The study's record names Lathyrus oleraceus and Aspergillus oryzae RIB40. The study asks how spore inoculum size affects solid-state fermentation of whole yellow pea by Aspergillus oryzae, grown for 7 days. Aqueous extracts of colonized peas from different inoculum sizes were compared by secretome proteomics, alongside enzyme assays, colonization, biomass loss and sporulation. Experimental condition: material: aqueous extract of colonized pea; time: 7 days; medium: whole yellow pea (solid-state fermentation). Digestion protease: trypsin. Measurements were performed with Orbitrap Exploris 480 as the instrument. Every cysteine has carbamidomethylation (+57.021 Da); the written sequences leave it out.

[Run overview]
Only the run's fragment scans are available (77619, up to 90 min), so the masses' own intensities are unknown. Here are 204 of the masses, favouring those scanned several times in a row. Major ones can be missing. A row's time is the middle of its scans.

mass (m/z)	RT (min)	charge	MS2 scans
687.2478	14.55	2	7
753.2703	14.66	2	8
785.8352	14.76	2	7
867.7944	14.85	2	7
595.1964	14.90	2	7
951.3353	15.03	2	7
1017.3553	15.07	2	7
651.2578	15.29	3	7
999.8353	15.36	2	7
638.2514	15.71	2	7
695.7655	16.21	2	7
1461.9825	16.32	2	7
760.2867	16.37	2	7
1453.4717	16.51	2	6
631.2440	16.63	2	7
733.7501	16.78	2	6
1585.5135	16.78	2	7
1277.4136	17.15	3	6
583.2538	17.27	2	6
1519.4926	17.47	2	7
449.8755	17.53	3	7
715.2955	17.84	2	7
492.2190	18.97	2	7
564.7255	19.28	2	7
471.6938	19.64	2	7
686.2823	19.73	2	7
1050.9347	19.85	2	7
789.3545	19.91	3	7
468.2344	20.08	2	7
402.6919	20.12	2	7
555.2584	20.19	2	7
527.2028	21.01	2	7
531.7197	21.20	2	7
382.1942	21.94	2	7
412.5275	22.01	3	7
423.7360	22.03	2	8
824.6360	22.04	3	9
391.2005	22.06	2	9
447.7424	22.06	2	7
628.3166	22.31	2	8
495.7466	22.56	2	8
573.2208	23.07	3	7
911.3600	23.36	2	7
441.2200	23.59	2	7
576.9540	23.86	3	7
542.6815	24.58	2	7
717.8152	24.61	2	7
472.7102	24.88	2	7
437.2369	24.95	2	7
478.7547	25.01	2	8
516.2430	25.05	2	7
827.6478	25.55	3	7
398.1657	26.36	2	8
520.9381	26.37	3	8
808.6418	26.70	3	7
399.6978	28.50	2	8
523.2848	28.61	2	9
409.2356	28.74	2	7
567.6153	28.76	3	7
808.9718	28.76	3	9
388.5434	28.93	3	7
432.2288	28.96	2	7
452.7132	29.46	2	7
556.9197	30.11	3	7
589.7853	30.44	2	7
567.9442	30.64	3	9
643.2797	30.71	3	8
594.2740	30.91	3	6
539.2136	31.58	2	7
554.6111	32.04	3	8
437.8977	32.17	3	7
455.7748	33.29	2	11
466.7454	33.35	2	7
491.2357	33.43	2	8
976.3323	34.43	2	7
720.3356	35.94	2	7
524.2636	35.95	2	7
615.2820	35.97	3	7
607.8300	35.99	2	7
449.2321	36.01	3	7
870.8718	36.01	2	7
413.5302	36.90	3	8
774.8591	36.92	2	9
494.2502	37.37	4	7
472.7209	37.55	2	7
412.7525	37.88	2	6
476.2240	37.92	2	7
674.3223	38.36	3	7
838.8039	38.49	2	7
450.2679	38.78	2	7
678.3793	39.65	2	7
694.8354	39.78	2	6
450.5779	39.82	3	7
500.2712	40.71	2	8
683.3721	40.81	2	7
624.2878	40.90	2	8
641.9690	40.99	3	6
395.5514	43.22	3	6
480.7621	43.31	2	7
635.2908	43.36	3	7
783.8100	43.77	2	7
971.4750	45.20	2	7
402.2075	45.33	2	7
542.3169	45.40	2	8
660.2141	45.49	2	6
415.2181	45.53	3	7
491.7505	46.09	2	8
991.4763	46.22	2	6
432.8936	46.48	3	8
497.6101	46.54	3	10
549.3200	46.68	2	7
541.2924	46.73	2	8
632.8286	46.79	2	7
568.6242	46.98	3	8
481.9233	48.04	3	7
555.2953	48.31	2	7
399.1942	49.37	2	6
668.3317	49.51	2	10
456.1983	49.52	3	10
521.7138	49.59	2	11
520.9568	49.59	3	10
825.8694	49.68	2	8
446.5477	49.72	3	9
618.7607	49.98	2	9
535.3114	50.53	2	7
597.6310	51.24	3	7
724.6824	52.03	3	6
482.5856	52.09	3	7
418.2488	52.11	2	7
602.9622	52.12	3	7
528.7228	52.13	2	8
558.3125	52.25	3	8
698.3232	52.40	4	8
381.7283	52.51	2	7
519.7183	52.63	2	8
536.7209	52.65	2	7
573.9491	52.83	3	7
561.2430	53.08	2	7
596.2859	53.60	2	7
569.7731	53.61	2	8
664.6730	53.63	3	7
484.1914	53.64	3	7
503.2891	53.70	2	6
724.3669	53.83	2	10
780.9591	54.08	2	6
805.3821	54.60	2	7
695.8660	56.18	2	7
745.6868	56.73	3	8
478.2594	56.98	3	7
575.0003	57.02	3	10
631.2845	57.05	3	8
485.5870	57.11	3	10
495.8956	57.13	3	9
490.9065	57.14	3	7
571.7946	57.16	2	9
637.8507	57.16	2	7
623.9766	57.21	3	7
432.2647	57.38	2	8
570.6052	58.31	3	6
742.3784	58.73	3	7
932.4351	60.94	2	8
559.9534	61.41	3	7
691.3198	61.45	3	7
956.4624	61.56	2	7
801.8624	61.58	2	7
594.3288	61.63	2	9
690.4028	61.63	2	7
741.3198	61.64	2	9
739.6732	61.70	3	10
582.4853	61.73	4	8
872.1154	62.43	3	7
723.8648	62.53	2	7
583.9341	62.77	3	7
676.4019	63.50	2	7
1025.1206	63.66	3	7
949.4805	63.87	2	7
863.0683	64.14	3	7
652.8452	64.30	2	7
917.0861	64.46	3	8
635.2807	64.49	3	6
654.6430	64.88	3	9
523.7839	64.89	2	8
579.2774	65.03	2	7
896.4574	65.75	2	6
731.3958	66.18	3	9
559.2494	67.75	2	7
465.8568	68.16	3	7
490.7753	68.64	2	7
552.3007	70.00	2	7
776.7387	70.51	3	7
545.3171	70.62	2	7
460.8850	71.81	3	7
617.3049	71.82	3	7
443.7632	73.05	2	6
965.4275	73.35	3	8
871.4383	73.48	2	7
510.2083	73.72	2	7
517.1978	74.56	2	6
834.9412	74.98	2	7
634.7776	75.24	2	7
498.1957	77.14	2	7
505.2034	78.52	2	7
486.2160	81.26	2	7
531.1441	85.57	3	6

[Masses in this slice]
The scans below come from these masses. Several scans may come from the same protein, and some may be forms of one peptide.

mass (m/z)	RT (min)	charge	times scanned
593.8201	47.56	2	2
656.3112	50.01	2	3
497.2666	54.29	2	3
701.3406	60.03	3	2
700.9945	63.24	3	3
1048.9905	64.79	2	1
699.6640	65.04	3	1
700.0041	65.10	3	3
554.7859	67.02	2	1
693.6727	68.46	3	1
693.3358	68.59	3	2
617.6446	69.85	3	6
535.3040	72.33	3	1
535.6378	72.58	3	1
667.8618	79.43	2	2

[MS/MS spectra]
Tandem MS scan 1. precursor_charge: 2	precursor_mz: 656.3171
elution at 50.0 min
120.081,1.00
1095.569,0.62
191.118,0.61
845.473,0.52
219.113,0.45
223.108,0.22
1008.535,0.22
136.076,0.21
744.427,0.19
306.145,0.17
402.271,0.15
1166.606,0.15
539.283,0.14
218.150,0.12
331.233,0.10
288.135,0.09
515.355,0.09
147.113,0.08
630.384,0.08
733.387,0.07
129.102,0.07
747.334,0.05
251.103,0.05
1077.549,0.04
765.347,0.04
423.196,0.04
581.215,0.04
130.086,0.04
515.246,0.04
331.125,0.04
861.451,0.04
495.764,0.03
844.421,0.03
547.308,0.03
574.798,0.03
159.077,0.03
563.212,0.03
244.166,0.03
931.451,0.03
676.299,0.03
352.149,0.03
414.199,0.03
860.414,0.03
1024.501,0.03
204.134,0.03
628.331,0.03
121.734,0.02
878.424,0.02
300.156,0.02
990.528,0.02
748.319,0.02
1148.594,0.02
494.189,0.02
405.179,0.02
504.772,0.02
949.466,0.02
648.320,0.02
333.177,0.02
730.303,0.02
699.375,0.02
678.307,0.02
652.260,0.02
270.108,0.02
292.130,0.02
Peptide: ESAYQWTLEGK
Posterior probability: 0.99
Other possibilities: -
Protein: DNA, SC102 (AO090102000546, Q2UA47)
Assignments:
y1-H2O	129.10
y1-NH3	130.09
immonium Y	136.08
y1	147.11
y2	204.13
b3-H2O	270.11
y3	333.18
y5	547.31
y6	733.39
y7-NH3	844.42
y7	861.45
y8	1024.50

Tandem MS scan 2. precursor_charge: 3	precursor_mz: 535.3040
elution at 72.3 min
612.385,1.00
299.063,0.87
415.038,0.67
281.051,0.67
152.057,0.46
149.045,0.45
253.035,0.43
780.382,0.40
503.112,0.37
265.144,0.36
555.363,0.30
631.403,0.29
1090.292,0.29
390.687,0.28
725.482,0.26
Peptide: LRDTFM[Oxidation]VLGLLGPR
Posterior probability: 0.60
Other possibilities: -
Protein: DNA, SC102 (AO090102000546, Q2UA47), if the peptide is right
Assignments:
b6++	390.69
y5	555.36
y6	612.39
b6	780.38

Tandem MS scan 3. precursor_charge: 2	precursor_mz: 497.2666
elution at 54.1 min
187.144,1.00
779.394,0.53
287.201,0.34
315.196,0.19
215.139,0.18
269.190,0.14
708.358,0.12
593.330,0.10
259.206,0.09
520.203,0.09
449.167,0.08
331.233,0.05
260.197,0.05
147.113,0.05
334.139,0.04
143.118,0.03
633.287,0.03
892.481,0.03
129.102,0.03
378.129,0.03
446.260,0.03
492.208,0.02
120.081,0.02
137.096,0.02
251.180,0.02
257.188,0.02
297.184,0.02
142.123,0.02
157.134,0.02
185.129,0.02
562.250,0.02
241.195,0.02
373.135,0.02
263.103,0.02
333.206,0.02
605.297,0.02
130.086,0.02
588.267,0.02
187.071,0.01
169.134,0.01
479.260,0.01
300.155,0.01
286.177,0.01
Peptide: TLADFDALK
Posterior probability: 0.99
Other possibilities: -
Protein: 1,3-beta-glucanosyltransferase (AO090701000389, Q2U8L0)
Assignments:
immonium F	120.08
y1-H2O	129.10
y1-NH3	130.09
y1	147.11
int LA-CO	157.13
int LA	185.13
int AD	187.07
a2	187.14
b2	215.14
y2	260.20
int DF	263.10
b3	286.18
int LAD	300.16
y3	331.23
int ADF	334.14
int DFD	378.13
y4	446.26
int ADFD	449.17
y5	593.33
y6	708.36
y7	779.39
y8	892.48

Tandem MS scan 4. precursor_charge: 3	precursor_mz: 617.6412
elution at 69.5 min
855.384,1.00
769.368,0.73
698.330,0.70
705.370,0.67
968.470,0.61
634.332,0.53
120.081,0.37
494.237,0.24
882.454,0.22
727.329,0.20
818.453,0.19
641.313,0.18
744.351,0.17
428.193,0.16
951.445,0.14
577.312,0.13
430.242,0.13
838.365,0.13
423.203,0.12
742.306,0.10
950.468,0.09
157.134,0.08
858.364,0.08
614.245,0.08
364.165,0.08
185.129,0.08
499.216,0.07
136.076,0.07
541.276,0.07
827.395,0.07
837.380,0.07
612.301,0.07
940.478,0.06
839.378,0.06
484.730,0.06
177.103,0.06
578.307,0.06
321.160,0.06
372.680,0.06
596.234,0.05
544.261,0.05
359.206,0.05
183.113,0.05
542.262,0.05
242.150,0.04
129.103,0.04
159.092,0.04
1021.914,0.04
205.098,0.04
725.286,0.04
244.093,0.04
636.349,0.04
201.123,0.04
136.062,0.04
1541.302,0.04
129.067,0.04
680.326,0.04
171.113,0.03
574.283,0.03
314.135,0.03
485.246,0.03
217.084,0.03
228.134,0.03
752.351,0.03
Peptide: IPDTNADQIIAGFATM[Oxidation]R as its M+1 isotope
Posterior probability: 0.99
Other possibilities: -
Protein: DNA, SC102 (AO090102000546, Q2UA47)
Assignments:
immonium F	120.08
int AG	129.07
int IA-CO	157.13
int GF-CO	177.10
int IA	185.13
int GF	205.10
int DT	217.08
int QI	242.15
int DQ	244.09
int PDT	314.14
y5++	321.16
y3-CH4SO	359.21
y3	423.20
y4-CH4SO	430.24
y4	494.24
int PDTNA	499.22
y5-CH4SO	577.31
b6	612.30
int PDTNAD	614.25
y6-CH4SO	634.33
y5	641.31
y6-H2O	680.33
y6	698.33
y7-CH4SO	705.37
b7	727.33
y7	769.37
y8-CH4SO	818.45
a8	827.40
b8-H2O	837.38
b8-NH3	838.37
b8	855.38
y8	882.45
a9	940.48
b9-H2O	950.47
b9-NH3	951.45
b9	968.47

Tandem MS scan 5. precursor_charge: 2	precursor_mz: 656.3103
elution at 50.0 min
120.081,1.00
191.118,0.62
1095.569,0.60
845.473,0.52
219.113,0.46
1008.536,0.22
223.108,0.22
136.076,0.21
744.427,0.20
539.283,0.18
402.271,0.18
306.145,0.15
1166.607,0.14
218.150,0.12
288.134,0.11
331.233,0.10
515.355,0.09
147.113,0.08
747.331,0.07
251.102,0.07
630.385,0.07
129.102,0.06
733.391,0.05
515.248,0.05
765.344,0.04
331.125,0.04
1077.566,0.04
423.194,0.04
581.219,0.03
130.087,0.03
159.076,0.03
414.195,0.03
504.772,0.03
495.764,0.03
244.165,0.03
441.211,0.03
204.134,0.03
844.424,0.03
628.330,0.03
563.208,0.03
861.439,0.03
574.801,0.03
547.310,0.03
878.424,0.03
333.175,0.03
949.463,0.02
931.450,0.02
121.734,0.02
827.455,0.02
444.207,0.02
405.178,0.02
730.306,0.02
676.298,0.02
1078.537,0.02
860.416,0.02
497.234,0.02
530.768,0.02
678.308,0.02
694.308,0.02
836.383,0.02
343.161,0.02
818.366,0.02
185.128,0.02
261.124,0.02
Same precursor as scan 1 and at about the same time. Recurring here: that scan's y1, y2, y3, y5, y6 and y7.
Peptide: ESAYQWTLEGK
Posterior probability: 0.90
Other possibilities: -
Protein: DNA, SC102 (AO090102000546, Q2UA47)
Assignments:
y1-H2O	129.10
y1-NH3	130.09
immonium Y	136.08
y1	147.11
y2	204.13
y3	333.18
y5	547.31
y6	733.39
y7-NH3	844.42
y7	861.44
y9-NH3	1078.54

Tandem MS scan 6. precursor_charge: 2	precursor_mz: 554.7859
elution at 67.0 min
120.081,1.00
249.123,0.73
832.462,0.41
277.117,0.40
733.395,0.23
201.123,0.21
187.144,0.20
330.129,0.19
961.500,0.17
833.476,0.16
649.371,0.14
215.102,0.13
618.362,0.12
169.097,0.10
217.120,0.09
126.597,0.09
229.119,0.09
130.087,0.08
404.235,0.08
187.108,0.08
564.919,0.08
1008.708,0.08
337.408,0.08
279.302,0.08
Peptide: FEVDLTWAK
Posterior probability: 0.99
Other possibilities: -
Protein: DNA, SC102 (AO090102000546, Q2UA47)
Assignments:
immonium F	120.08
y1-NH3	130.09
int VD-CO	187.11
y2-NH3	201.12
int VD	215.10
int EV	229.12
a2	249.12
b2	277.12
y3	404.24
y5	618.36
y6	733.40
y7	832.46
y8	961.50

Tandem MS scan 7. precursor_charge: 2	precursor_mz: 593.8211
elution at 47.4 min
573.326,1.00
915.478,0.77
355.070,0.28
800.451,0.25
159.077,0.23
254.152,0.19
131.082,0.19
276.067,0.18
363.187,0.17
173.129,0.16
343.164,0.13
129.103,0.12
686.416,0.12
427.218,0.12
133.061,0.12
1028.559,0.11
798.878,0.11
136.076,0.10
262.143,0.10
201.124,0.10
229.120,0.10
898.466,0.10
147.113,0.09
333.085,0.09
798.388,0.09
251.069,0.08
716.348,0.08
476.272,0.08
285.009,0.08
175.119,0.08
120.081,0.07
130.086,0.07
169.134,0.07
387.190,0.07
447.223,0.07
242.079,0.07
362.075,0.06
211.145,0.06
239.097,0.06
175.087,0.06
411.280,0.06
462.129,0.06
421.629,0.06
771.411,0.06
Peptide: ASIDNLPLTDK
Posterior probability: 0.99
Other possibilities: -
Protein: DNA, SC102 (AO090102000546, Q2UA47)
Assignments:
y1-H2O	129.10
y1-NH3	130.09
a2	131.08
y1	147.11
b2	159.08
int SI-CO	173.13
int SI	201.12
int LP	211.15
int ID	229.12
b3-H2O	254.15
y2	262.14
int IDN	343.16
y3	363.19
b4	387.19
int PLTD	427.22
y4	476.27
y5	573.33
y6	686.42
y7	800.45
y8	915.48
y9	1028.56

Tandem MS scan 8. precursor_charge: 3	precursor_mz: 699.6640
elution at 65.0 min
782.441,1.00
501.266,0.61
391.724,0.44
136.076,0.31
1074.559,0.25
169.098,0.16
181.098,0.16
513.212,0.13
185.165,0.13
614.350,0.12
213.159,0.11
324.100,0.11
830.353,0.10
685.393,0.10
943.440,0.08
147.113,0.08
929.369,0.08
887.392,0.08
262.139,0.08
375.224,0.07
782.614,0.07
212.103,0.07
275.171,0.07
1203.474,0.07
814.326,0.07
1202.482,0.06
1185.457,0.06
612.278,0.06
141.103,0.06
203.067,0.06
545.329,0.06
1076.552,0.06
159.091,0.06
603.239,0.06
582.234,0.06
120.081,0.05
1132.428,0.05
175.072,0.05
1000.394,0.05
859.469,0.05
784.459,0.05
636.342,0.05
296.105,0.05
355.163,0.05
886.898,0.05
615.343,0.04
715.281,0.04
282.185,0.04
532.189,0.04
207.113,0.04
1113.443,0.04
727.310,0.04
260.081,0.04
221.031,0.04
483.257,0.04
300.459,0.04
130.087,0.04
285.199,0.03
Peptide: DSPNWDVDSDALPAIPEGAK
Posterior probability: 0.99
Other possibilities: -
Protein: 1,3-beta-glucanosyltransferase (AO090701000389, Q2U8L0)
Assignments:
y1-NH3	130.09
int PA-CO	141.10
y1	147.11
immonium W	159.09
int PA	169.10
a2	175.07
b2	203.07
int PN	212.10
y3	275.17
int PEGA	355.16
y8++	391.72
y5-H2O	483.26
y5	501.27
int PNWD	513.21
b5-H2O	582.23
int PNWDV	612.28
y6	614.35
y7	685.39
b6	715.28
int PNWDVD	727.31
y8	782.44
b7	814.33
b8	929.37
b11	1202.48
Looks chimeric with: YCGGTWQGIIDK, charge 2, m/z 699.33; its peaks: y2 262.14, b2 324.10, y3 375.22, y5 545.33, y7 859.47, y10 1074.56

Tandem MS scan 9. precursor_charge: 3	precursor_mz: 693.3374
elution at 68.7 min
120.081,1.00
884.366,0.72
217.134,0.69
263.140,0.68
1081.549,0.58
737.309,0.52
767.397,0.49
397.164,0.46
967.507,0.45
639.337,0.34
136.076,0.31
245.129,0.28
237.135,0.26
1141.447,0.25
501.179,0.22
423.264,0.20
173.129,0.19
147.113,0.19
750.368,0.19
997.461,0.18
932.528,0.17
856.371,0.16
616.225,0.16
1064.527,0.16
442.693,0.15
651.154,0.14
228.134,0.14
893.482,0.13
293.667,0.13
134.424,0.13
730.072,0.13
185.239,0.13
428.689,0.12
Peptide: VHCPGADFINSLQTDYLK
Posterior probability: 0.99
Other possibilities: -
Protein: DNA, SC102 (AO090102000546, Q2UA47)
Assignments:
immonium F	120.08
immonium Y	136.08
y1	147.11
int IN	228.13
b2	237.14
b3	397.16
y3	423.26
b8++	442.69
y5	639.34
b7	737.31
y6-NH3	750.37
y6	767.40
b8	884.37
y8	967.51
b9	997.46
y9-NH3	1064.53
y9	1081.55

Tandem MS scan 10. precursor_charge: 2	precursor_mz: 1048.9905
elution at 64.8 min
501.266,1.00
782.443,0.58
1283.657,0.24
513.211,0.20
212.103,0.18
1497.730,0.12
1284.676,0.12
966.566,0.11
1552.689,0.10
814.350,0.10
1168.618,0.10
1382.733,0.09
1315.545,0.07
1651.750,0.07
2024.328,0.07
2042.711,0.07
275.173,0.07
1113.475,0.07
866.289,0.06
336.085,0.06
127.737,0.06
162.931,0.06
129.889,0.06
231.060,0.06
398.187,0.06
The same neutral mass as scan 8, in a different charge state and at about the same time. Shared peaks include that scan's y3, y5 and y8.
Peptide: DSPNWDVDSDALPAIPEGAK
Posterior probability: 0.90
Other possibilities: -
Protein: 1,3-beta-glucanosyltransferase (AO090701000389, Q2U8L0)
Assignments:
int PN	212.10
y3	275.17
y5	501.27
int PNWD	513.21
y8	782.44
b7	814.35
y10	966.57
y12	1168.62
y13	1283.66
b12	1315.55
y14	1382.73
y15	1497.73

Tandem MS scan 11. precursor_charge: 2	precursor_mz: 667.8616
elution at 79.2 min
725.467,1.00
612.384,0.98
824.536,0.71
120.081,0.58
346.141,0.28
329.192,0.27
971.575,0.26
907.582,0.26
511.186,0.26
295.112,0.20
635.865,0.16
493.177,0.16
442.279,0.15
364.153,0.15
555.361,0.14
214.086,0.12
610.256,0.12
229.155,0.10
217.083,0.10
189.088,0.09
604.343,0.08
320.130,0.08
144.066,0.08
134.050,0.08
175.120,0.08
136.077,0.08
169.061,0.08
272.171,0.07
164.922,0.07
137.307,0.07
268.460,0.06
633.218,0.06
Peptide: DTFM[Oxidation]VLGLLGPR
Posterior probability: 0.99
Other possibilities: -
Protein: DNA, SC102 (AO090102000546, Q2UA47)
Assignments:
immonium F	120.08
y1	175.12
a2	189.09
b2	217.08
y2	272.17
int FM[Oxidation]	295.11
y3	329.19
b3-H2O	346.14
b3	364.15
y4	442.28
b4-H2O	493.18
b4	511.19
y5	555.36
b5	610.26
y6	612.38
precursor-CH4SO++	635.87
y7	725.47
y8	824.54
y9	971.58

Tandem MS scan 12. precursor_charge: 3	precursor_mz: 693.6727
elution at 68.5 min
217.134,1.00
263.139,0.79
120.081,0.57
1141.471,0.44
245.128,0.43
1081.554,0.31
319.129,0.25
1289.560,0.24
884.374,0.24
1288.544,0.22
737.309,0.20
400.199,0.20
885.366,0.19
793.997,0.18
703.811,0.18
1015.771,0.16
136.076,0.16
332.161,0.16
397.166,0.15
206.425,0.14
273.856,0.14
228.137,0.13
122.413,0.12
Peptide: VHCPGADFINSLQTDYLK as its M+1 isotope
Posterior probability: 0.60
Other possibilities: -
Protein: DNA, SC102 (AO090102000546, Q2UA47), if the peptide is right
Assignments:
immonium F	120.08
immonium Y	136.08
b3	397.17
b7	737.31
b8	884.37
y9	1081.55

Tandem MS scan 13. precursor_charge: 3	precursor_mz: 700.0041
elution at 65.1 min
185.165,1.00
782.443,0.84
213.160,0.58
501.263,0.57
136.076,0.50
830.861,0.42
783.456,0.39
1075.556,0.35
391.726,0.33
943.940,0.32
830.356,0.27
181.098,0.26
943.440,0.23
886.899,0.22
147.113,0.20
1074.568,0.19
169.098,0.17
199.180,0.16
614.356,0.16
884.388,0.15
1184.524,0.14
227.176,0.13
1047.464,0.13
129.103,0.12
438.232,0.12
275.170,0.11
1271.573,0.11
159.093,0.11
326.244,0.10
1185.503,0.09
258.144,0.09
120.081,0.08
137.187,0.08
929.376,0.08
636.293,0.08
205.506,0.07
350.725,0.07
Peptide: LVILSDWSHYTSEEYQK
Posterior probability: 0.90
Other possibilities: -
Protein: DNA, SC102 (AO090102000546, Q2UA47)
Assignments:
y1-H2O	129.10
immonium Y	136.08
y1	147.11
immonium W	159.09
a2	185.17
int IL-CO	199.18
b2	213.16
int IL	227.18
y2-NH3	258.14
y2	275.17
b3	326.24
y3	438.23
y13++	830.36
y13++ M+1	830.86
y7	884.39
y14++	886.90
y15++	943.44
y15++ M+1	943.94
y8	1047.46
y9	1184.52
y10	1271.57

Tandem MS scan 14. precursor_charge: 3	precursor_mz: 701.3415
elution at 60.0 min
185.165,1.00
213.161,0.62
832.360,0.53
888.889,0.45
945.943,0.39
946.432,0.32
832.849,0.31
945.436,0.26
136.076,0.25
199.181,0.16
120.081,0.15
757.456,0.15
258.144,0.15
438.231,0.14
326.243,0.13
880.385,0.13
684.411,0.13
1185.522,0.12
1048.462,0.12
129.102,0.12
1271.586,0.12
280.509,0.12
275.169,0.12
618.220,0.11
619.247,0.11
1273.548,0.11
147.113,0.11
Peptide: LVILSDW[Trp->Kynurenin]SHYTSEEYQK
Posterior probability: 0.35
Other possibilities: -
Protein: DNA, SC102 (AO090102000546, Q2UA47), if the peptide is right
Assignments:
y1-H2O	129.10
immonium Y	136.08
y1	147.11
a2	185.17
b2	213.16
y2-NH3	258.14
y2	275.17
b3	326.24
y3	438.23
y13++	832.36
y14-NH3++	880.39
y14++	888.89
y15++	945.44
y15++ M+1	945.94

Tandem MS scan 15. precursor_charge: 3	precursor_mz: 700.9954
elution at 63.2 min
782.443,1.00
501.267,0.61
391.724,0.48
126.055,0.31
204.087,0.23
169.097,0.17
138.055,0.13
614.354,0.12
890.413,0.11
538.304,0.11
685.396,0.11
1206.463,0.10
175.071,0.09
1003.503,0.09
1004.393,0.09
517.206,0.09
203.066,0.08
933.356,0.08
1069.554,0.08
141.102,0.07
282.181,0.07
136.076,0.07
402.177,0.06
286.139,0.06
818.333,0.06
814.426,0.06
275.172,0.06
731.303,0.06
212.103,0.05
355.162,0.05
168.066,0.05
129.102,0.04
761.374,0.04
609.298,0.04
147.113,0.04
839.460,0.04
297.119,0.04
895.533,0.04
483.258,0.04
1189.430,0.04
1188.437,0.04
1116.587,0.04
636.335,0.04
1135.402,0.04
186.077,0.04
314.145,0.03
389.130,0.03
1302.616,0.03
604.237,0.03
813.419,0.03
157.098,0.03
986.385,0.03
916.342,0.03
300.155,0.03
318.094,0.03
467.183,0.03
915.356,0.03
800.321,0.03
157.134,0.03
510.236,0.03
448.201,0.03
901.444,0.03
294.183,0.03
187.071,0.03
Against scan 8, this peptide measures about 3.99 Da heavier. The peaks in common include that scan's b2, y1, y3, y5, y6, y7, y8 and y8++. Moved by the same mass: scan 8's b7 to 818.33, b8 to 933.36, b11 to 1206.46.
Peptide: DSPNW[Trp->Kynurenin]DVDSDALPAIPEGAK
Posterior probability: 0.85
Other possibilities: -
Protein: 1,3-beta-glucanosyltransferase (AO090701000389, Q2U8L0)
Assignments:
y1-H2O	129.10
int PA-CO	141.10
y1	147.11
int PA	169.10
a2	175.07
int DA	187.07
b2	203.07
int PN	212.10
y3	275.17
int ALP	282.18
int DAL	300.16
int DSD	318.09
int PEGA	355.16
int DSDA	389.13
y8++	391.72
int PNW[Trp->Kynurenin]	402.18
y5-H2O	483.26
y5	501.27
int PNW[Trp->Kynurenin]D	517.21
b5	604.24
y6	614.35
y7	685.40
int PNW[Trp->Kynurenin]DVD	731.30
y8	782.44
b7-H2O	800.32
b7	818.33
y9	895.53
y17++	901.44
b8-H2O	915.36
b8-NH3	916.34
b8	933.36
b10	1135.40
b11-H2O	1188.44
b11-NH3	1189.43
b11	1206.46

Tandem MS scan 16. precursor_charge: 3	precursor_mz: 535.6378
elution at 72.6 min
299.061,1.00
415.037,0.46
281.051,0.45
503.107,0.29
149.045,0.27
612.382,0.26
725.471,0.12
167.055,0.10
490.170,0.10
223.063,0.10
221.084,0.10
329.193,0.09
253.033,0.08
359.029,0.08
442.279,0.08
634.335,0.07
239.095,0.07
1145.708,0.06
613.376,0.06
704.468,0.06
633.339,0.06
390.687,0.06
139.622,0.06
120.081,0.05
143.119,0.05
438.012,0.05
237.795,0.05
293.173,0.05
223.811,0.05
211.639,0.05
Peptide: LRDTFM[Oxidation]VLGLLGPR as its M+1 isotope
Posterior probability: 0.90
Other possibilities: -
Protein: DNA, SC102 (AO090102000546, Q2UA47)
Assignments:
immonium F	120.08
y3	329.19
b6++	390.69
y4	442.28
y6	612.38
b5	633.34
y7	725.47

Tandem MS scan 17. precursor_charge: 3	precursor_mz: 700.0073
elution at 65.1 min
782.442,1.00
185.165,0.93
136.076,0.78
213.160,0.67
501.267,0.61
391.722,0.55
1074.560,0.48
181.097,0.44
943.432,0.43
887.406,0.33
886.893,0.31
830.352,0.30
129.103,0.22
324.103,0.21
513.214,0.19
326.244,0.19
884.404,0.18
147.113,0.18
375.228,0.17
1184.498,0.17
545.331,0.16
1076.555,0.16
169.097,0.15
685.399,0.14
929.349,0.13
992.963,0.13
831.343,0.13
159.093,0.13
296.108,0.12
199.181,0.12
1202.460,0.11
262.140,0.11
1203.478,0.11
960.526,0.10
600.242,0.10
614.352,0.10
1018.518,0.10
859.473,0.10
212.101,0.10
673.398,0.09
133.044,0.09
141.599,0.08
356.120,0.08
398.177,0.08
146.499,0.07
The same precursor as scan 13 and at about the same time. Recurring here: that scan's b2, b3, y1, y7, y13++, y14++ and y15++.
Peptide: LVILSDWSHYTSEEYQK
Posterior probability: 0.90
Other possibilities: -
Protein: DNA, SC102 (AO090102000546, Q2UA47)
Assignments:
y1-H2O	129.10
immonium Y	136.08
y1	147.11
immonium W	159.09
a2	185.17
b2	213.16
b3	326.24
y13++	830.35
y7	884.40
y14++	886.89
y15++	943.43
y16++	992.96
Looks chimeric with: DSPNWDVDSDALPAIPEGAK, charge 3, m/z 699.66; its peaks: y5 501.27, b5 600.24, y6 614.35, y8 782.44, b11 1202.46

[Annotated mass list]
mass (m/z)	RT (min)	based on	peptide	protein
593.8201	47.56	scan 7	ASIDNLPLTDK	DNA, SC102 (Q2UA47)
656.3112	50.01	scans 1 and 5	ESAYQWTLEGK	DNA, SC102 (Q2UA47)
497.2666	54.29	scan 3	TLADFDALK	1,3-beta-glucanosyltransferase (Q2U8L0)
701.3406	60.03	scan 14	LVILSDW[Trp->Kynurenin]SHYTSEEYQK (only a guess)	DNA, SC102 (Q2UA47), if the peptide is right
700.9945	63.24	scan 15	DSPNW[Trp->Kynurenin]DVDSDALPAIPEGAK	1,3-beta-glucanosyltransferase (Q2U8L0)
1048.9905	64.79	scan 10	DSPNWDVDSDALPAIPEGAK	1,3-beta-glucanosyltransferase (Q2U8L0)
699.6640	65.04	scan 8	DSPNWDVDSDALPAIPEGAK	1,3-beta-glucanosyltransferase (Q2U8L0)
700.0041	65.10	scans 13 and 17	LVILSDWSHYTSEEYQK	DNA, SC102 (Q2UA47)
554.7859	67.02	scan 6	FEVDLTWAK	DNA, SC102 (Q2UA47)
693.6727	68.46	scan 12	VHCPGADFINSLQTDYLK as its M+1 isotope (uncertain)	DNA, SC102 (Q2UA47), if the peptide is right
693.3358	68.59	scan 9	VHCPGADFINSLQTDYLK	DNA, SC102 (Q2UA47)
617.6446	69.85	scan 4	IPDTNADQIIAGFATM[Oxidation]R as its M+1 isotope	DNA, SC102 (Q2UA47)
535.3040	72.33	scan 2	LRDTFM[Oxidation]VLGLLGPR (uncertain)	DNA, SC102 (Q2UA47), if the peptide is right
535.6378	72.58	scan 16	LRDTFM[Oxidation]VLGLLGPR as its M+1 isotope	DNA, SC102 (Q2UA47)
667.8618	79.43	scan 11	DTFM[Oxidation]VLGLLGPR	DNA, SC102 (Q2UA47)

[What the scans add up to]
- Scans 1, 4, 5, 6, 7, 9, 11, 13, 16 and 17: 8 peptides of DNA, SC102 (AO090102000546, Q2UA47). These scans cover residues 26-34, 172-188, 210-238, 350-366, 423-433 and 531-544 of its 592 residues. Scans 2, 12 and 14 may belong here too.
- Scans 3, 8, 10 and 15: 2 peptides of 1,3-beta-glucanosyltransferase (AO090701000389, Q2U8L0). These scans cover residues 313-321 and 349-368 of its 454 residues.